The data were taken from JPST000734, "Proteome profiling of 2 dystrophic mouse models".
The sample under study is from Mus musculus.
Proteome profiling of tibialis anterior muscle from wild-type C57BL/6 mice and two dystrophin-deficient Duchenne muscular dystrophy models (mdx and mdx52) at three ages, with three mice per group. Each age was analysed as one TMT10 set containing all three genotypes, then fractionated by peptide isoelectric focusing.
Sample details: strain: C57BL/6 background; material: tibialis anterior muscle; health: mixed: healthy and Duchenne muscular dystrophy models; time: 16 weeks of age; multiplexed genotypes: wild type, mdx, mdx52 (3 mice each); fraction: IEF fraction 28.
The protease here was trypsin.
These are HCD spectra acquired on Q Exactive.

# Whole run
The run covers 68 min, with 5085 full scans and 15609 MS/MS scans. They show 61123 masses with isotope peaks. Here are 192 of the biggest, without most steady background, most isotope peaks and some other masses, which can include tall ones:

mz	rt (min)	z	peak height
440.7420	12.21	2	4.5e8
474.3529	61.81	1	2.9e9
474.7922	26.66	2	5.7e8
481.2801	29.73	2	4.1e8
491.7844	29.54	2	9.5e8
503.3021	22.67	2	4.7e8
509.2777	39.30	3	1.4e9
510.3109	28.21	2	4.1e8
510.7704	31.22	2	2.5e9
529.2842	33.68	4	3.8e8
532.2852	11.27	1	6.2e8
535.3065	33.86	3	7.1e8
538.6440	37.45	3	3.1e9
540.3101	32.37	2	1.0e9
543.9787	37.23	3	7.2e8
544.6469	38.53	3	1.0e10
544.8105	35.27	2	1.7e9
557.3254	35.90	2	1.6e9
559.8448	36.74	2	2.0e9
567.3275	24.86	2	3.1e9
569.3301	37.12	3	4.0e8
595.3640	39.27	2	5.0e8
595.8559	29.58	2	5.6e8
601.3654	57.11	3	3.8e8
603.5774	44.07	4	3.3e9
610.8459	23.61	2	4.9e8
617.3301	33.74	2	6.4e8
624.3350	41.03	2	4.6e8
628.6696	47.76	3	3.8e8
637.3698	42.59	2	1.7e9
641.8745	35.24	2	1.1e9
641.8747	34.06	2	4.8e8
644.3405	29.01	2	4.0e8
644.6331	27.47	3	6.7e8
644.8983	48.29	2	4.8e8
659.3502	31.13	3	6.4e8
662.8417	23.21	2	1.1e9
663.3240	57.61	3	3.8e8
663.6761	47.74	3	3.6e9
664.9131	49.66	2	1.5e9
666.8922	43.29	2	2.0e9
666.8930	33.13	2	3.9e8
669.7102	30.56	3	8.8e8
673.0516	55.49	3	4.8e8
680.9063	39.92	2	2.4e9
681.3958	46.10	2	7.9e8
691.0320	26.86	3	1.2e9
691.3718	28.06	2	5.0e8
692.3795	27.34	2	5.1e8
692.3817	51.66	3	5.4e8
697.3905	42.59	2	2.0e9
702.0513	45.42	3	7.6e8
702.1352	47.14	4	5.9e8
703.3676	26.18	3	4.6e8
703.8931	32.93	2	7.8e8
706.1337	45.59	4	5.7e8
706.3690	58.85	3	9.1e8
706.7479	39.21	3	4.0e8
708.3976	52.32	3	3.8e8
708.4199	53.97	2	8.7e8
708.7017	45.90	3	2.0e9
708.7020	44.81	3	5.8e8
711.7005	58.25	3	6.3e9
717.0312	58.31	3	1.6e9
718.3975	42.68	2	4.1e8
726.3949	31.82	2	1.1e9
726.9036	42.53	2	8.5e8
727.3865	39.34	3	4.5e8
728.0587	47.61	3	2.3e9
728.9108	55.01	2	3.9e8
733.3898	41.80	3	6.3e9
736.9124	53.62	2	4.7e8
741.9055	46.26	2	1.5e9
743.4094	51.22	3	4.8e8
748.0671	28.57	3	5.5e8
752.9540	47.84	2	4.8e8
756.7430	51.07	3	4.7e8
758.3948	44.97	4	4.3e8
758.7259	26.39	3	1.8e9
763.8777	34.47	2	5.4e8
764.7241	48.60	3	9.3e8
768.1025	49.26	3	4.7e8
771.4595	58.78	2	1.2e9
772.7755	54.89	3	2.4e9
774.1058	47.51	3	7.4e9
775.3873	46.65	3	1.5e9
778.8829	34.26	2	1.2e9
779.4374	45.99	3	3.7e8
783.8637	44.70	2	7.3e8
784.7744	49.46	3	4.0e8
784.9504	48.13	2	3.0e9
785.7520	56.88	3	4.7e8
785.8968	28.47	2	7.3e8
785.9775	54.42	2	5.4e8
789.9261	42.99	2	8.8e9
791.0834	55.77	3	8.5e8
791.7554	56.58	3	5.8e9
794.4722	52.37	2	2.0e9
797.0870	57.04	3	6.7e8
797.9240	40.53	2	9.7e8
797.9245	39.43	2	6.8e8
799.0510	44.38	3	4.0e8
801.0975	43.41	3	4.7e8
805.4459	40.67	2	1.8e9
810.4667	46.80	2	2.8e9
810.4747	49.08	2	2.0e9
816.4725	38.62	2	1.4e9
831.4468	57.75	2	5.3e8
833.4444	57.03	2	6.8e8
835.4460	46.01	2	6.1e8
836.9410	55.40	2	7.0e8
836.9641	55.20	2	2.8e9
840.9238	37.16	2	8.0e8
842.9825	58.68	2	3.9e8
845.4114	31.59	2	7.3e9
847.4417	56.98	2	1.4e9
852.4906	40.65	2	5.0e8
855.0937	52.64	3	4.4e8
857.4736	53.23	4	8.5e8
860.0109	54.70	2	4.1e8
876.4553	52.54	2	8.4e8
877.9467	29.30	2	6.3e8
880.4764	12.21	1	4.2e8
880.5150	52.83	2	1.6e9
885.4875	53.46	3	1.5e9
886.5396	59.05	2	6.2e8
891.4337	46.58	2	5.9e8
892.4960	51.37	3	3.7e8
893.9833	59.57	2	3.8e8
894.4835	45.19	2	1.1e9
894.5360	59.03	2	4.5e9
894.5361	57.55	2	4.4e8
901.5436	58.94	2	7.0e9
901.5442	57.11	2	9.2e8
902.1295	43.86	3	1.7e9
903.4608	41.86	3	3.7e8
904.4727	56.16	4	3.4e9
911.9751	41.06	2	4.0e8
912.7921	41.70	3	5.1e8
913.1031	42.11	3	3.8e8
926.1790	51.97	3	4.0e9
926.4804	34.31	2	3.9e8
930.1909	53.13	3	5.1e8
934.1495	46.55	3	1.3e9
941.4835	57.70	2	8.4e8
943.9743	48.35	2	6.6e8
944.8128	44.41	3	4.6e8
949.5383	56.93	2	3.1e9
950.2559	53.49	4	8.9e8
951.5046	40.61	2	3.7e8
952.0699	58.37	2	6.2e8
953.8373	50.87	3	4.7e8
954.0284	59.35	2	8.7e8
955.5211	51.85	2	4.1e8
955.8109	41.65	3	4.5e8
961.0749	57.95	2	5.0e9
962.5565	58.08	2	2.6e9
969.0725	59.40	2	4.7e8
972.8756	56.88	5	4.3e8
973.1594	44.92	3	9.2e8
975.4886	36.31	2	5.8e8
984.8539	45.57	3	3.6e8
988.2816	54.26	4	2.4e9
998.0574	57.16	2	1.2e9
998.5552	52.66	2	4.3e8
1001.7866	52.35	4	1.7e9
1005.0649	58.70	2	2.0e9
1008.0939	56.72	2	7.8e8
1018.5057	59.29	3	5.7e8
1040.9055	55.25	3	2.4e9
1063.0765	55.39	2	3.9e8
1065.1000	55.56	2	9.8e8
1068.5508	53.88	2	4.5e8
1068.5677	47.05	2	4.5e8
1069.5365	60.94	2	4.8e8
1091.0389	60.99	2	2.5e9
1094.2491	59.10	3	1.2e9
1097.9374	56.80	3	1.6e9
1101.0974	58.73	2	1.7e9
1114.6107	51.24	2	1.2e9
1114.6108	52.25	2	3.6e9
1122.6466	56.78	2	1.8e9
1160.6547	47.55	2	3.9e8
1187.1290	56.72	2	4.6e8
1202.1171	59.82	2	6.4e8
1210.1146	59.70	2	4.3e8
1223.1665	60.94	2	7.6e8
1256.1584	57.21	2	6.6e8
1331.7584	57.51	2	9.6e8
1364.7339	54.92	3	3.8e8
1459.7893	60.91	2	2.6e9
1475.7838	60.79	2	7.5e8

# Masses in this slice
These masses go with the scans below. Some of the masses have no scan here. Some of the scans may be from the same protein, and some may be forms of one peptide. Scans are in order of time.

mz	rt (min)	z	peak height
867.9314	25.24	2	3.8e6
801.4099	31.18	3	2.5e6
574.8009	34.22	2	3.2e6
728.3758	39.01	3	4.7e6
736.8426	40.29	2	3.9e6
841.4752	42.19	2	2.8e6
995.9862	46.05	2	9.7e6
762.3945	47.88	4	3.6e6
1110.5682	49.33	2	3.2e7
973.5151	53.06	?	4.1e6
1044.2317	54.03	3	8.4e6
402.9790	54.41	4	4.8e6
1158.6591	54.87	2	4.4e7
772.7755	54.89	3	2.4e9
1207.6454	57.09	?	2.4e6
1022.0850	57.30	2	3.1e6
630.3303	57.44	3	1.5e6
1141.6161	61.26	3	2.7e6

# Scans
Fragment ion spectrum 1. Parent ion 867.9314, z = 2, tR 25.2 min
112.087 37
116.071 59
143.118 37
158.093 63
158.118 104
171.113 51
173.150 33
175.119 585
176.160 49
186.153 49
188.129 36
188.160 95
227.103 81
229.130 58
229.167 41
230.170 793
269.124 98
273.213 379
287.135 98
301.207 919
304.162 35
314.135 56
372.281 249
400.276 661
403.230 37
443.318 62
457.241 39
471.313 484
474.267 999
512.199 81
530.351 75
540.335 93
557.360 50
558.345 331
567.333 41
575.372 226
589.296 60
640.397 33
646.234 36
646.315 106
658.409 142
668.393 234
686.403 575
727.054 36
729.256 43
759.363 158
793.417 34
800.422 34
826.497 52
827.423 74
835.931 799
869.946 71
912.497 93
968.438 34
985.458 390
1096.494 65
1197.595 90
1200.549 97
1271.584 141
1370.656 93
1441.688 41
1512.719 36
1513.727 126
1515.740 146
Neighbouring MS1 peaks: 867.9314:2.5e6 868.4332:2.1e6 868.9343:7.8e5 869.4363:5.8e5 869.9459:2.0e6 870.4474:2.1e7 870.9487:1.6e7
Best candidate: [+229.1629]-AVASQPESM[+15.9949]DAVER - 0.99
Protein: 4'-phosphopantetheine phosphatase (Pank4, Q80YV4)
Annotation:
- 112.087: imm. R-NH3
- 143.118: internal VA-CO
- 158.093: y1-NH3
- 171.113: internal VA
- 175.119: y1
- 227.103: internal PE
- 230.170: whole tag
- 273.213: a1
- 287.135: y2-NH3
- 301.207: b1
- 304.162: y2
- 314.135: internal PES
- 372.281: a2
- 400.276: b2
- 403.230: y3
- 443.318: a3
- 457.241: y4-NH3
- 471.313: b3
- 474.267: y4
- 530.351: a4
- 540.335: b4-H2O
- 558.345: b4
- 589.296: y5
- 658.409: a5
- 668.393: b5-H2O
- 686.403: b5
- 759.363: y7-CH4SO
- 835.931: precursor-CH4SO^2
- 912.497: b7
- 985.458: y9-CH4SO
- 1197.595: b10-CH4SO
- 1200.549: y11-CH4SO
- 1271.584: y12-CH4SO
- 1370.656: y13-CH4SO

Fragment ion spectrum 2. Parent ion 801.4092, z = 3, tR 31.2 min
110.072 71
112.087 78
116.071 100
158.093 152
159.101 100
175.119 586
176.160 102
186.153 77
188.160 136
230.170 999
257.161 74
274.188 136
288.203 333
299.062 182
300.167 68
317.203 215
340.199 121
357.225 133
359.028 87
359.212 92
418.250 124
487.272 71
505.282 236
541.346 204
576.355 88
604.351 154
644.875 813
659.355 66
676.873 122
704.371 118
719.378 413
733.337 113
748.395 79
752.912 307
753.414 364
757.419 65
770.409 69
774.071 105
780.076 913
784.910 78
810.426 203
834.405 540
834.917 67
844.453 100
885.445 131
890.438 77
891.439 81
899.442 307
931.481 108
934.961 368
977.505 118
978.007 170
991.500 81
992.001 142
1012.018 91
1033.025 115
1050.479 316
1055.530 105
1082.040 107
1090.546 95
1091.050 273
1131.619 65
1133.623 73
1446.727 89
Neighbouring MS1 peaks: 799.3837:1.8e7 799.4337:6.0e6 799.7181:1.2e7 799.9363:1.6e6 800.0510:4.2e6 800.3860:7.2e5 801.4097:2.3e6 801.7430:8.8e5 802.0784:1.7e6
Best candidate: [+229.1629]-STSVDDTDK[+229.1629]SSSEAIM[+15.9949]VR - 0.99
Protein: Cordon-bleu protein-like 1 (Cobll1, Q3UMF0)
Annotation:
- 112.087: imm. R-NH3
- 158.093: y1-NH3
- 175.119: y1
- 230.170: whole tag
- 257.161: y2-NH3
- 274.188: y2
- 317.203: b1
- 357.225: y3-CH4SO
- 418.250: b2
- 487.272: b3-H2O
- 505.282: b3
- 541.346: y5-CH4SO
- 576.355: a4
- 604.351: b4
- 644.875: y10-CH4SO^2
- 676.873: y10^2
- 704.371: b9^2
- 719.378: b5
- 752.912: y12-CH4SO^2
- 753.414: y12-CH4SO^2 isotope
- 757.419: y7-CH4SO
- 780.076: precursor-CH4SO^3
- 784.910: y12^2
- 834.405: b6
- 834.917: b12^2
- 844.453: y8-CH4SO
- 890.438: y8-H2O
- 891.439: y8-H2O isotope
- 899.442: b13^2
- 931.481: y9-CH4SO
- 934.961: b14^2
- 991.500: b15^2
- 992.001: b15^2 isotope
- 1050.479: b8

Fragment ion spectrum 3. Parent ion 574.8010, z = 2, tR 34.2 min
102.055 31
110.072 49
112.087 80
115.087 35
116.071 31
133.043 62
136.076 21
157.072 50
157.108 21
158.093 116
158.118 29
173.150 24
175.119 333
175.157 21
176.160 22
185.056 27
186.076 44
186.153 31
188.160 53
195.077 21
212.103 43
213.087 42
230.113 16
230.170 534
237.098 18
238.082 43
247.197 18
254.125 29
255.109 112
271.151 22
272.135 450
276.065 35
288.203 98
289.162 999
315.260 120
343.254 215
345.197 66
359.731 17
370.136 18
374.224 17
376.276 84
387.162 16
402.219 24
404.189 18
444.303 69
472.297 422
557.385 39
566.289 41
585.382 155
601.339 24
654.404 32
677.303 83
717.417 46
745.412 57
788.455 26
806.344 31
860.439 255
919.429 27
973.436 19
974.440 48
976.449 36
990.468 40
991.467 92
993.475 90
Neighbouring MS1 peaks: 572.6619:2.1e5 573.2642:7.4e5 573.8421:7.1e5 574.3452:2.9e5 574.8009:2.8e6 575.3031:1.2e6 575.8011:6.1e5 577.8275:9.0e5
Best candidate: [+229.1629]-LELC[+57.0215]DNR - 0.99
Protein: Cytochrome b-c1 complex subunit 6, mitochondrial (Uqcrh, P99028)
Annotation:
- 102.055: imm. E
- 112.087: imm. R-NH3
- 133.043: imm. C(cam)
- 157.108: y1-H2O
- 158.093: y1-NH3
- 175.119: y1
- 230.170: whole tag
- 271.151: y2-H2O
- 272.135: y2-NH3
- 276.065: internal C[+57.0215]D
- 289.162: y2
- 315.260: a1
- 343.254: b1
- 387.162: y3-NH3
- 404.189: y3
- 444.303: a2
- 472.297: b2
- 557.385: a3
- 566.289: precursor-NH3^2
- 585.382: b3
- 677.303: y5
- 717.417: a4
- 745.412: b4
- 806.344: y6
- 860.439: b5

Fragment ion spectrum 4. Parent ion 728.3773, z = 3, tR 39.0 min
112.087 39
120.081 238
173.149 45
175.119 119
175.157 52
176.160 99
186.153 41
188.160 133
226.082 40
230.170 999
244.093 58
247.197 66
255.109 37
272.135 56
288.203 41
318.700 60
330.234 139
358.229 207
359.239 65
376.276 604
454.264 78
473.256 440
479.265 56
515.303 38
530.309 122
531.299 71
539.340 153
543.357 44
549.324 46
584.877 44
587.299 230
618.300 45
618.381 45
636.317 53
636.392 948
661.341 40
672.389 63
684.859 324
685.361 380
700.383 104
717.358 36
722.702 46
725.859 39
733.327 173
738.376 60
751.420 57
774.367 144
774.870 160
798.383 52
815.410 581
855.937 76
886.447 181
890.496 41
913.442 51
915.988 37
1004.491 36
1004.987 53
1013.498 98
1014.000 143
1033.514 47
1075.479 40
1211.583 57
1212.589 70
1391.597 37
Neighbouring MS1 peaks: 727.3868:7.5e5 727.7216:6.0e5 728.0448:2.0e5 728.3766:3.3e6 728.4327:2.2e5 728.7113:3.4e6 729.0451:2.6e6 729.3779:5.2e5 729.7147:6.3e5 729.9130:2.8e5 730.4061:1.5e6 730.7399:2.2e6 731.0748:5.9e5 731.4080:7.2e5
Best candidate: [+229.1629]-QDNLDAFNERDPYK[+229.1629] - 0.99
Protein: Striatin-interacting protein 1 (Strip1, Q8C079)
Annotation:
- 112.087: imm. R-NH3
- 120.081: imm. F
- 226.082: internal NE-H2O
- 230.170: whole tag
- 244.093: internal NE
- 272.135: internal RD
- 318.700: y3^2
- 330.234: a1
- 358.229: b1
- 376.276: y1
- 454.264: y5^2
- 473.256: b2
- 539.340: y2
- 587.299: b3
- 618.381: y3-H2O
- 636.392: y3
- 672.389: a4
- 684.859: y9^2
- 685.361: y9^2 isotope
- 700.383: b4
- 722.702: precursor-NH3^3
- 751.420: y4
- 774.367: b11^2
- 774.870: b11^2 isotope
- 798.383: b5-NH3
- 815.410: b5
- 855.937: y12^2
- 886.447: b6
- 890.496: y5-NH3
- 913.442: y13^2
- 1033.514: b7

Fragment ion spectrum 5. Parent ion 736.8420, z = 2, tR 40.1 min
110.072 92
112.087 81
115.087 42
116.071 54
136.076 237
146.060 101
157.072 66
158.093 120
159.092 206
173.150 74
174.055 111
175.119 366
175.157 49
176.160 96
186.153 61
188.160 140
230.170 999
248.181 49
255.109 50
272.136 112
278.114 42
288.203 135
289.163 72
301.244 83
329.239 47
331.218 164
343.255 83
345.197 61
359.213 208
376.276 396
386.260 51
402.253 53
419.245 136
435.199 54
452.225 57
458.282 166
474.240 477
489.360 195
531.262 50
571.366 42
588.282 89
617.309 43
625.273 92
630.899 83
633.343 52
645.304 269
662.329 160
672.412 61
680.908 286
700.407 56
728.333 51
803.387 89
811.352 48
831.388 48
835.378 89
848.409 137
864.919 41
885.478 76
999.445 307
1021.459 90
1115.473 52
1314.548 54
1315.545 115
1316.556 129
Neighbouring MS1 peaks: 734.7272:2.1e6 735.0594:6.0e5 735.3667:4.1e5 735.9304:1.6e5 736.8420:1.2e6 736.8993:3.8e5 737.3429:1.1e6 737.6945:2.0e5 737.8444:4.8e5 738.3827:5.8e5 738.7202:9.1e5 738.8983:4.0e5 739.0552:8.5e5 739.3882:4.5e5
Best candidate: [+229.1629]-EDGGGWW[+3.9949]YNR - 0.75 or [+229.1629]-EDGGGW[+3.9949]WYNR - 0.15
Protein: Fibrinogen beta chain (Fgb, Q8K0E8)
Annotation, assuming the first:
- 112.087: imm. R-NH3
- 136.076: imm. Y
- 158.093: y1-NH3
- 159.092: imm. W
- 175.119: y1
- 230.170: whole tag
- 272.136: y2-NH3
- 289.163: y2
- 331.218: a1
- 359.213: b1
- 435.199: y3-NH3
- 452.225: y3
- 474.240: b2
- 531.262: b3
- 588.282: b4
- 617.309: a5
- 625.273: y4-NH3
- 645.304: b5
- 728.333: precursor-NH3^2
- 803.387: a6
- 811.352: y5-NH3
- 831.388: b6
- 999.445: y8
- 1021.459: b7

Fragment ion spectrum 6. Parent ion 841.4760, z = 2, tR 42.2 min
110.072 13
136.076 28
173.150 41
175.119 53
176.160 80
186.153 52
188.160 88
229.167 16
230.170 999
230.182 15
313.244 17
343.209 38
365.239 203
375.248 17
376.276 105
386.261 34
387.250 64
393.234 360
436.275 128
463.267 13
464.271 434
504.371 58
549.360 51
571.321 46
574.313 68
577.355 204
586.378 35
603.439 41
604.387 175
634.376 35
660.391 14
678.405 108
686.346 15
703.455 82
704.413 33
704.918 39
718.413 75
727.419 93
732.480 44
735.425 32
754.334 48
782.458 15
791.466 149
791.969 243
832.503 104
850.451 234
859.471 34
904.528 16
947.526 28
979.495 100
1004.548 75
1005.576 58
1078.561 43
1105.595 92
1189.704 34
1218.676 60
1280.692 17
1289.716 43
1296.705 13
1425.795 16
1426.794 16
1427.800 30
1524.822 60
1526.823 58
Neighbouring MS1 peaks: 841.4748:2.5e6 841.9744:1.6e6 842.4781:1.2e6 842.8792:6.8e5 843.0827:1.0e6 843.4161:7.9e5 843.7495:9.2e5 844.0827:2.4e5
Best candidate: [+229.1629]-YALTGDEVK[+100.0160]K[+229.1629] - 0.90
Protein: Small ribosomal subunit protein eS4 (Rps4x, P62702)
Annotation:
- 136.076: imm. Y
- 230.170: whole tag
- 365.239: a1
- 376.276: y1
- 393.234: b1
- 436.275: a2
- 464.271: b2
- 549.360: a3
- 577.355: b3
- 586.378: y2-H2O
- 604.387: y2
- 660.391: b4-H2O
- 678.405: b4
- 703.455: y3
- 735.425: b5
- 832.503: y4
- 850.451: b6
- 947.526: y5
- 979.495: b7
- 1004.548: y6
- 1078.561: b8
- 1105.595: y7
- 1218.676: y8
- 1289.716: y9

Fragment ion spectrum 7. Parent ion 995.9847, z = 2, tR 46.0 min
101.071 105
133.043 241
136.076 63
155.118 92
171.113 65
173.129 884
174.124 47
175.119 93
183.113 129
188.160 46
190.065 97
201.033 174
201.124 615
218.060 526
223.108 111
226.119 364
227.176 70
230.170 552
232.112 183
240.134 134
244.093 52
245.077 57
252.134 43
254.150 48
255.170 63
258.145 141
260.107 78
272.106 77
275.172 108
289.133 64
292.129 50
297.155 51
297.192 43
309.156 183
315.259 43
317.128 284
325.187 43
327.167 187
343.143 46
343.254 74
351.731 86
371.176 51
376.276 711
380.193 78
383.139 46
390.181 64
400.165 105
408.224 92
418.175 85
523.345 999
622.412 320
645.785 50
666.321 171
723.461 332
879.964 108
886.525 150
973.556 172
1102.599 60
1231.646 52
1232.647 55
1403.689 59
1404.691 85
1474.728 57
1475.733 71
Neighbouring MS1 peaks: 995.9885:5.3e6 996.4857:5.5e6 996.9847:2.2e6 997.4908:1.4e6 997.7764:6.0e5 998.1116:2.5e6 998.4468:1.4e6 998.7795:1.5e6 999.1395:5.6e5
Best candidate: TVGC[+57.0215]VAGDEESYTVFK[+229.1629] - 0.99
Protein: Creatine kinase M-type (Ckm, P07310)
Annotation:
- 133.043: imm. C(cam)
- 136.076: imm. Y
- 171.113: internal VA
- 173.129: a2
- 183.113: b2-H2O
- 190.065: internal GC[+57.0215]-CO
- 201.124: b2
- 218.060: internal GC[+57.0215]
- 230.170: whole tag
- 232.112: internal C[+57.0215]V-CO
- 240.134: b3-H2O
- 244.093: internal AGD
- 245.077: internal DE
- 258.145: b3
- 260.107: internal C[+57.0215]V
- 317.128: internal VGC[+57.0215]
- 376.276: y1
- 390.181: a4
- 400.165: b4-H2O
- 418.175: b4
- 523.345: y2
- 622.412: y3
- 723.461: y4
- 886.525: y5
- 973.556: y6
- 1102.599: y7
- 1231.646: y8
- 1232.647: y8 isotope
- 1403.689: y10
- 1404.691: y10 isotope
- 1474.728: y11
- 1475.733: y11 isotope

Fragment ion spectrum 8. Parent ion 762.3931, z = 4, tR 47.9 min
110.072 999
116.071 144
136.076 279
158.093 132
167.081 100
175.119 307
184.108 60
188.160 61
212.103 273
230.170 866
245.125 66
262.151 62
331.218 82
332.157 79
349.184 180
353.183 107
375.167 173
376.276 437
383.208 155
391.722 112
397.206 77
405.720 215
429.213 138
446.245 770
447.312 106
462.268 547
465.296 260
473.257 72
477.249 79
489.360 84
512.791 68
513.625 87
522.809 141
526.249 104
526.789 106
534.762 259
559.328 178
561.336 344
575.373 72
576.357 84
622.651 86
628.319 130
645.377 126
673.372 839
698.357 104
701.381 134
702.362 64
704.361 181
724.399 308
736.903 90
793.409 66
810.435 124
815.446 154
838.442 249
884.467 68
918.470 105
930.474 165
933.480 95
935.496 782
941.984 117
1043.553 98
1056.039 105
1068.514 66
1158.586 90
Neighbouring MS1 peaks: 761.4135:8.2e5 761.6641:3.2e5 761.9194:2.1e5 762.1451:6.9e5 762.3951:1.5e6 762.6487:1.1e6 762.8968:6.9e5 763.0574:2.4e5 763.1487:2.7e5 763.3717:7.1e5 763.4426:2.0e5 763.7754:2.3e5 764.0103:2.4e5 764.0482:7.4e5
Best candidate: no reliable match

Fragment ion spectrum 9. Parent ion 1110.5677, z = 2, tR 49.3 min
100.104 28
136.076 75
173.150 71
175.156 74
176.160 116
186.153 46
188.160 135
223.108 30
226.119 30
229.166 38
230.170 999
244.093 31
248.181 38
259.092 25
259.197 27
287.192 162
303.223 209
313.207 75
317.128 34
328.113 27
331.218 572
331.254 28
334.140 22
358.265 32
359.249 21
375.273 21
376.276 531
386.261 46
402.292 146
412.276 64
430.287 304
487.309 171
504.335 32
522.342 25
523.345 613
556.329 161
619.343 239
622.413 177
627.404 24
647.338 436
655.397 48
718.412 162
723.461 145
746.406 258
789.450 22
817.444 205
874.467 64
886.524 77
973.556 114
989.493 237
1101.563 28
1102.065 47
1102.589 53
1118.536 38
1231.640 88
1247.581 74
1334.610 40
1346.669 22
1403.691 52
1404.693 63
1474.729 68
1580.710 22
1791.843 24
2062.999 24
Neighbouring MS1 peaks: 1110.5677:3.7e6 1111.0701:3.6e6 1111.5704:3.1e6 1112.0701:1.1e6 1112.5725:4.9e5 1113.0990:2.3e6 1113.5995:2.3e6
Against scan 7, this peptide measures about 229.17 Da heavier. Recurring here: scan 7's y3, y4, y5, y6, y7, y8, y10 and y11. Moved by the same mass: scan 7's b2 to 430.287, b3 to 487.309, b4 to 647.338.
Best candidate: [+229.1629]-TVGC[+57.0215]VAGDEESYTVFK[+229.1629] - 0.99
Protein: Creatine kinase M-type (Ckm, P07310)
Annotation:
- 136.076: imm. Y
- 230.170: whole tag
- 244.093: internal AGD
- 259.092: internal EE
- 303.223: a1
- 317.128: internal VGC[+57.0215]
- 331.218: b1
- 358.265: y1-H2O
- 359.249: y1-NH3
- 376.276: y1
- 402.292: a2
- 412.276: b2-H2O
- 430.287: b2
- 487.309: b3
- 523.345: y2
- 619.343: a4
- 622.413: y3
- 647.338: b4
- 718.412: a5
- 723.461: y4
- 746.406: b5
- 789.450: a6
- 817.444: b6
- 874.467: b7
- 886.524: y5
- 973.556: y6
- 989.493: b8
- 1101.563: precursor-H2O^2
- 1102.065: precursor-H2O^2 isotope
- 1102.589: y7
- 1118.536: b9
- 1231.640: y8
- 1247.581: b10
- 1334.610: b11
- 1346.669: y9
- 1403.691: y10
- 1404.693: y10 isotope
- 1474.729: y11
- 1580.710: b13-H2O

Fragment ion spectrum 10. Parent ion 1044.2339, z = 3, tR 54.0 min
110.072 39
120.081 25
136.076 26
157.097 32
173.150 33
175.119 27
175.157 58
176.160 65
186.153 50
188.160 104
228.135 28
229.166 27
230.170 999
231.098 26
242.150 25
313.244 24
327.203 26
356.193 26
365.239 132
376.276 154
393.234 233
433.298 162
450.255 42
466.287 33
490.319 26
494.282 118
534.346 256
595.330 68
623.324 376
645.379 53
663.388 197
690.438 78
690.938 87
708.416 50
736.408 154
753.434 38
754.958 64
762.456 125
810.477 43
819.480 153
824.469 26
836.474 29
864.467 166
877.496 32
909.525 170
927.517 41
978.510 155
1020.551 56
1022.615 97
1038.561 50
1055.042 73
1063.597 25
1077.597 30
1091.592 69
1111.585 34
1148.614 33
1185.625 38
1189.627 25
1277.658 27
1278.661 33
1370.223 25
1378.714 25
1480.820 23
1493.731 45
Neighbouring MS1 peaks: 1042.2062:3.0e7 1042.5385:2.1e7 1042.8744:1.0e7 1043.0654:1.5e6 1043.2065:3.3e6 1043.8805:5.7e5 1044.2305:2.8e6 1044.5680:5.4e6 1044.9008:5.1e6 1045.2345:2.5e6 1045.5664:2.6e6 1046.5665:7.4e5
Best candidate: [+229.1629]-YTELQNLGETDEEK[+229.1629]LFVETGK[+229.1629] - 0.99
Protein: Small ribosomal subunit protein mS23 (Mrps23, Q8VE22)
Annotation:
- 120.081: imm. F
- 136.076: imm. Y
- 228.135: internal NL
- 230.170: whole tag
- 231.098: internal TE
- 242.150: internal LQ
- 356.193: internal LQN
- 365.239: a1
- 376.276: y1
- 393.234: b1
- 433.298: y2
- 466.287: a2
- 494.282: b2
- 534.346: y3
- 595.330: a3
- 623.324: b3
- 645.379: y4-H2O
- 663.388: y4
- 690.438: y8^2
- 690.938: y8^2 isotope
- 708.416: a4
- 736.408: b4
- 754.958: y9^2
- 762.456: y5
- 810.477: y10-H2O^2
- 819.480: y10^2
- 836.474: a5
- 864.467: b5
- 909.525: y6
- 927.517: y12^2
- 978.510: b6
- 1020.551: y14^2
- 1022.615: y7
- 1038.561: precursor-NH3^3
- 1055.042: b14^2
- 1063.597: a7
- 1091.592: b7
- 1111.585: b15^2
- 1148.614: b8
- 1189.627: y17-NH3^2
- 1277.658: b9
- 1278.661: b9 isotope
- 1378.714: b10
- 1493.731: b11

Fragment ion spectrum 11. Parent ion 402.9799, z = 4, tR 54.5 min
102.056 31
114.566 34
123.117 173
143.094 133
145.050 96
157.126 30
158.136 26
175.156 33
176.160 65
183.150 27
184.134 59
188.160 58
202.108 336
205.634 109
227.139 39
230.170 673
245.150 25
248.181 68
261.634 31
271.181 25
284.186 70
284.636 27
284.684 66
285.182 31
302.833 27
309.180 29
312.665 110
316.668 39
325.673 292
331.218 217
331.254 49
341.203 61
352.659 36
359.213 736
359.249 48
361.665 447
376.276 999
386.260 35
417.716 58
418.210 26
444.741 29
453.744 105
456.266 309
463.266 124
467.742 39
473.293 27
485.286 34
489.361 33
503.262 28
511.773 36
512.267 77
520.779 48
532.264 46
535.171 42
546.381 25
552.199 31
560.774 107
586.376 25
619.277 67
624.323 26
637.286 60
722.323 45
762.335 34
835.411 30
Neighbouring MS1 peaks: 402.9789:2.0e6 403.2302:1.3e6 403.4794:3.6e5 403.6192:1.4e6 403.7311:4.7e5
Best candidate: [+229.1629]-EPIDIVEGIK[+229.1629] and a calcium ion in place of two protons (+37.947 Da), position not fixed by the fragments - 0.90
Protein: Succinate--CoA ligase [ADP-forming] subunit beta, mitochondrial (Sucla2, Q9Z2I9)
Annotation:
- 102.056: imm. E
- 230.170: whole tag
- 331.218: a1
- 359.213: b1
- 359.249: y1-NH3
- 376.276: y1
- 456.266: b2
- 489.361: y2
- 511.773: y7-H2O^2
- 512.267: y7-NH3^2
- 520.779: y7^2
- 546.381: y3
- 722.323: b4
- 835.411: b5

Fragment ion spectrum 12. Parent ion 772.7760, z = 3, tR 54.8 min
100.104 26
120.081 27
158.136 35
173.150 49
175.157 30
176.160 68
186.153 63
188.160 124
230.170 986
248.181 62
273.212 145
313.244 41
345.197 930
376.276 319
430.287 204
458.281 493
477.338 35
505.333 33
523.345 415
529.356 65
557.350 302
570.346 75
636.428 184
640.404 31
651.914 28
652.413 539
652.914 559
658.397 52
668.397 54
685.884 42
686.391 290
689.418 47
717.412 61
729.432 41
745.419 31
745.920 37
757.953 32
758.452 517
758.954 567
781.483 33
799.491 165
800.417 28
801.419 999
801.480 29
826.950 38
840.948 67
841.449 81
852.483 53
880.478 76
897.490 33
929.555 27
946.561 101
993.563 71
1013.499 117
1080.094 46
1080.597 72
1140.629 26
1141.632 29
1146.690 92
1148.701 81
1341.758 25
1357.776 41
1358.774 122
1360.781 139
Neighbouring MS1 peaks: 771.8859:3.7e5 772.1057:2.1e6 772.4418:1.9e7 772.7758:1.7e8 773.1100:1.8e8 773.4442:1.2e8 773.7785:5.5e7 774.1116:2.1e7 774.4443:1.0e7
Best candidate: [+229.1629]-DIVEDPDK[+229.1629]FYIFK[+229.1629] - 0.99
Protein: Sarcalumenin (Srl, Q7TQ48)
Annotation:
- 120.081: imm. F
- 230.170: whole tag
- 345.197: b1
- 376.276: y1
- 430.287: a2
- 458.281: b2
- 505.333: y2-H2O
- 523.345: y2
- 529.356: a3
- 557.350: b3
- 570.346: internal PDK[+229.1629]
- 636.428: y3
- 652.413: y6^2
- 652.914: y6^2 isotope
- 658.397: a4
- 668.397: internal K[+229.1629]FY
- 685.884: b8^2
- 686.391: b4
- 717.412: internal PDK[+229.1629]F
- 758.452: y8^2
- 758.954: y8^2 isotope
- 781.483: y4-H2O
- 799.491: y4
- 801.419: b5
- 840.948: b10^2
- 841.449: b10^2 isotope
- 880.478: internal PDK[+229.1629]FY
- 897.490: b11^2
- 946.561: y5
- 993.563: internal PDK[+229.1629]FYI
- 1013.499: b7

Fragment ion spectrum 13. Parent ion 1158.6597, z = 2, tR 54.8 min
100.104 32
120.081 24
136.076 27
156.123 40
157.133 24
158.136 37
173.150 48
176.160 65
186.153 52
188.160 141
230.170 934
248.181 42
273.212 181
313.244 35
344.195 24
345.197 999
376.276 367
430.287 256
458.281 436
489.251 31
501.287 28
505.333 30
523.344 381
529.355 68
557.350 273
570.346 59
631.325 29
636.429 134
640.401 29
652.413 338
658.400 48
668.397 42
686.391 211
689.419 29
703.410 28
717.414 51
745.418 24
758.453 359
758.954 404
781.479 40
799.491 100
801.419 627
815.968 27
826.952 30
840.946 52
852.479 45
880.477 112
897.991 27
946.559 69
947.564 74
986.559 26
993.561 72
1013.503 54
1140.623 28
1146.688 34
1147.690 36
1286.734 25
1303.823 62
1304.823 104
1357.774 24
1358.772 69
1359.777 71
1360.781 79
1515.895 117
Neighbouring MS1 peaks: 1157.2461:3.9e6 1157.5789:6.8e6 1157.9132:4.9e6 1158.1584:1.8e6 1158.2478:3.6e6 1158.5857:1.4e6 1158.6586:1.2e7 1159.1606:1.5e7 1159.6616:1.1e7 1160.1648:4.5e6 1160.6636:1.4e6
Same neutral mass as scan 12, at another charge and at about the same time. Recurring here: that scan's b10^2, y1, y2, y3, y4, y5, y6^2 and y8^2.
Best candidate: [+229.1629]-DIVEDPDK[+229.1629]FYIFK[+229.1629] - 0.99
Protein: Sarcalumenin (Srl, Q7TQ48)
Annotation:
- 120.081: imm. F
- 136.076: imm. Y
- 230.170: whole tag
- 345.197: b1
- 376.276: y1
- 430.287: a2
- 458.281: b2
- 505.333: y2-H2O
- 523.344: y2
- 529.355: a3
- 557.350: b3
- 570.346: internal PDK[+229.1629]
- 636.429: y3
- 652.413: y6^2
- 658.400: a4
- 668.397: internal K[+229.1629]FY
- 686.391: b4
- 717.414: internal PDK[+229.1629]F
- 758.453: y8^2
- 758.954: y8^2 isotope
- 781.479: y4-H2O
- 799.491: y4
- 801.419: b5
- 815.968: y9^2
- 840.946: b10^2
- 880.477: internal PDK[+229.1629]FY
- 946.559: y5
- 947.564: y5 isotope
- 986.559: y12^2
- 993.561: internal PDK[+229.1629]FYI
- 1013.503: b7
- 1303.823: y6
- 1515.895: y8

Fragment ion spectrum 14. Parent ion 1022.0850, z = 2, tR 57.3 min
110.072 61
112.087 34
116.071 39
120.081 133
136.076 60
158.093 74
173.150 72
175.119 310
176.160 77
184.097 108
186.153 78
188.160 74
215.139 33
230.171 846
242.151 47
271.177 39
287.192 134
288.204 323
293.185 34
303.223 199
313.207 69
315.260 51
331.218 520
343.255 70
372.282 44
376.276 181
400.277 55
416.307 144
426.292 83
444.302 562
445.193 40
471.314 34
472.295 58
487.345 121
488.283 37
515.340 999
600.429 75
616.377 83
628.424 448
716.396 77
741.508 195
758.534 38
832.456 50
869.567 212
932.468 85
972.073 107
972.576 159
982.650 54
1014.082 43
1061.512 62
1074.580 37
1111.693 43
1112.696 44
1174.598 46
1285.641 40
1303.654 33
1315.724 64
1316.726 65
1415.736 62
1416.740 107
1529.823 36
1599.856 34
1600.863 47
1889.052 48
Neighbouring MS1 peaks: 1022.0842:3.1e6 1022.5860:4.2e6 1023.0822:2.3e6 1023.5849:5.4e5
Best candidate: [+229.1629]-TLAILQIESEK[+100.0160]AELR - 0.85
Protein: NADH dehydrogenase [ubiquinone] 1 beta subcomplex subunit 5, mitochondrial (Ndufb5, Q9CQH3)
Annotation:
- 112.087: imm. R-NH3
- 158.093: y1-NH3
- 175.119: y1
- 230.171: whole tag
- 242.151: internal LQ
- 271.177: y2-NH3
- 288.204: y2
- 303.223: a1
- 331.218: b1
- 416.307: a2
- 426.292: b2-H2O
- 444.302: b2
- 445.193: internal SEK[+100.0160]
- 487.345: a3
- 488.283: y4
- 515.340: b3
- 600.429: a4
- 628.424: b4
- 716.396: y5
- 741.508: b5
- 869.567: b6
- 932.468: y7
- 982.650: b7
- 1061.512: y8
- 1111.693: b8
- 1112.696: b8 isotope
- 1174.598: y9
- 1415.736: y11
- 1416.740: y11 isotope
- 1599.856: y13
- 1600.863: y13 isotope

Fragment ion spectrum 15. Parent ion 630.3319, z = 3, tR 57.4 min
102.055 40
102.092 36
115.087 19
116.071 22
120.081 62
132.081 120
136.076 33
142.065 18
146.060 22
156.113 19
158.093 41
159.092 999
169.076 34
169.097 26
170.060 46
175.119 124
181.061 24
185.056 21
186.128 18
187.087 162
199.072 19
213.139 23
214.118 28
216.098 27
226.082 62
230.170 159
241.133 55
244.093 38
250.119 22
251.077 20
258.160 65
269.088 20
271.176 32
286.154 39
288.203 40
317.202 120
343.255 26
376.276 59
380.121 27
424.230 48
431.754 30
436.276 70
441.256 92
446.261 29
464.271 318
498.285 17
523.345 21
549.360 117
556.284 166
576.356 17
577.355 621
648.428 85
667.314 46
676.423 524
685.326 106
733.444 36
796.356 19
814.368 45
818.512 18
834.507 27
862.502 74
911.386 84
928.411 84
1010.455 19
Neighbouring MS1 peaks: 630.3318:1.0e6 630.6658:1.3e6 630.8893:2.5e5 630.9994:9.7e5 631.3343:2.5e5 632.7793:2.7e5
Best candidate: [+229.1629]-SFLVWVNEEDH[+15.9949]LR - 0.75
Protein: Creatine kinase M-type (Ckm, P07310), if the peptide is right
Annotation:
- 102.055: imm. E
- 120.081: imm. F
- 158.093: y1-NH3
- 159.092: imm. W
- 175.119: y1
- 214.118: internal VN
- 216.098: internal NE-CO
- 226.082: internal NE-H2O
- 230.170: whole tag
- 244.093: internal NE
- 258.160: internal VW-CO
- 269.088: internal DH[+15.9949]
- 271.176: y2-NH3
- 286.154: internal VW
- 288.203: y2
- 317.202: b1
- 424.230: y3-NH3
- 436.276: a2
- 441.256: y3
- 446.261: b2-H2O
- 464.271: b2
- 549.360: a3
- 556.284: y4
- 577.355: b3
- 648.428: a4
- 667.314: y5-H2O
- 676.423: b4
- 685.326: y5
- 796.356: y6-H2O
- 814.368: y6
- 834.507: a5
- 862.502: b5
- 911.386: y7-NH3
- 928.411: y7
- 1010.455: y8-NH3

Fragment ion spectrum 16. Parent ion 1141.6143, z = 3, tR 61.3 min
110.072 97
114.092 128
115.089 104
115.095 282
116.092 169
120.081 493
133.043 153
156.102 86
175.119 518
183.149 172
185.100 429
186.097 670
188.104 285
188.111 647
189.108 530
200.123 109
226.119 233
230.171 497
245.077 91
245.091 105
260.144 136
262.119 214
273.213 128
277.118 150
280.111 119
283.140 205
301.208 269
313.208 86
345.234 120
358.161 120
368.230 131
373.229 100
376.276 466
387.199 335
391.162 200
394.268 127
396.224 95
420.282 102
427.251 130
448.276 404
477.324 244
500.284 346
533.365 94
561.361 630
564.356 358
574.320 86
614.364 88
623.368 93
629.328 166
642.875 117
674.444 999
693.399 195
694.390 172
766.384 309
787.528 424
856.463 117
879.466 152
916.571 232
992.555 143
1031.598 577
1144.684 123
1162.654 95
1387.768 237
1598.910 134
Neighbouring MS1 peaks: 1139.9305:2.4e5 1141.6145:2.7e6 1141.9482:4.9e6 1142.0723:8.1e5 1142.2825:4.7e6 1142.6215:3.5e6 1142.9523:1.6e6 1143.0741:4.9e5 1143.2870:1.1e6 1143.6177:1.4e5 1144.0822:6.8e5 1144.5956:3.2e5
Best candidate: [+229.1629]-AFLLIEDLTGSC[+57.0215]FEPLPQGLLLHELPDR - 0.99
Protein: Fat storage-inducing transmembrane protein 1 (Fitm1, Q91V79)
Annotation:
- 110.072: imm. H
- 120.081: imm. F
- 133.043: imm. C(cam)
- 175.119: y1
- 185.100: y3-H2O^2
- 226.119: internal PQ
- 230.171: whole tag
- 245.077: internal ED
- 273.213: a1
- 277.118: internal FE
- 283.140: internal PQG
- 301.208: b1
- 358.161: internal IED
- 387.199: y3
- 396.224: internal LPQG
- 420.282: a2
- 448.276: b2
- 500.284: y4
- 533.365: a3
- 561.361: b3
- 629.328: y5
- 674.444: b4
- 694.390: y12^2
- 766.384: y6
- 787.528: b5
- 879.466: y7
- 916.571: b6
- 992.555: y8
- 1031.598: b7
- 1144.684: b8
- 1162.654: y10
- 1387.768: y12

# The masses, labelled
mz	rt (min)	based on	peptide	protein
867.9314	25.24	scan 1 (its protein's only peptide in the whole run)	[+229.1629]-AVASQPESM[+15.9949]DAVER	Pank4 (rests on one peptide)
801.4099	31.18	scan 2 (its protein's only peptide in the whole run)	[+229.1629]-STSVDDTDK[+229.1629]SSSEAIM[+15.9949]VR	Cobll1 (rests on one peptide)
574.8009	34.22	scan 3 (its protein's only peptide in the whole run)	[+229.1629]-LELC[+57.0215]DNR	Uqcrh (rests on one peptide)
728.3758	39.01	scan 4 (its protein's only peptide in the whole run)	[+229.1629]-QDNLDAFNERDPYK[+229.1629]	Strip1 (rests on one peptide)
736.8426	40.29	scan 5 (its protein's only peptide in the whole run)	[+229.1629]-EDGGGWW[+3.9949]YNR (site uncertain)	Fgb (rests on one peptide)
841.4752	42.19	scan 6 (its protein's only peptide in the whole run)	[+229.1629]-YALTGDEVK[+100.0160]K[+229.1629]	Rps4x (rests on one peptide)
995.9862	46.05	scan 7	TVGC[+57.0215]VAGDEESYTVFK[+229.1629]	Ckm
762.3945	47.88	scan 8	unassigned	-
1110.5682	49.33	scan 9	[+229.1629]-TVGC[+57.0215]VAGDEESYTVFK[+229.1629]	Ckm
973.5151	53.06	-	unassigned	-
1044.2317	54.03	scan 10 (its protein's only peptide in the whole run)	[+229.1629]-YTELQNLGETDEEK[+229.1629]LFVETGK[+229.1629]	Mrps23 (rests on one peptide)
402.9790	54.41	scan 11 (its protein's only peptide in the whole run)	[+229.1629]-EPIDIVEGIK[+229.1629] plus a calcium ion in place of two protons (+37.947 Da), site not determined	Sucla2 (rests on one peptide)
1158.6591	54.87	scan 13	[+229.1629]-DIVEDPDK[+229.1629]FYIFK[+229.1629]	Srl
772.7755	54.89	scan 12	[+229.1629]-DIVEDPDK[+229.1629]FYIFK[+229.1629]	Srl
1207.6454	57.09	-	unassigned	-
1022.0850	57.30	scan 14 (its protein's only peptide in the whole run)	[+229.1629]-TLAILQIESEK[+100.0160]AELR	Ndufb5 (rests on one peptide)
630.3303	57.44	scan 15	[+229.1629]-SFLVWVNEEDH[+15.9949]LR (uncertain)	Ckm, if the peptide is right
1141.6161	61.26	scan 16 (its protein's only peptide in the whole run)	[+229.1629]-AFLLIEDLTGSC[+57.0215]FEPLPQGLLLHELPDR	Fitm1 (rests on one peptide)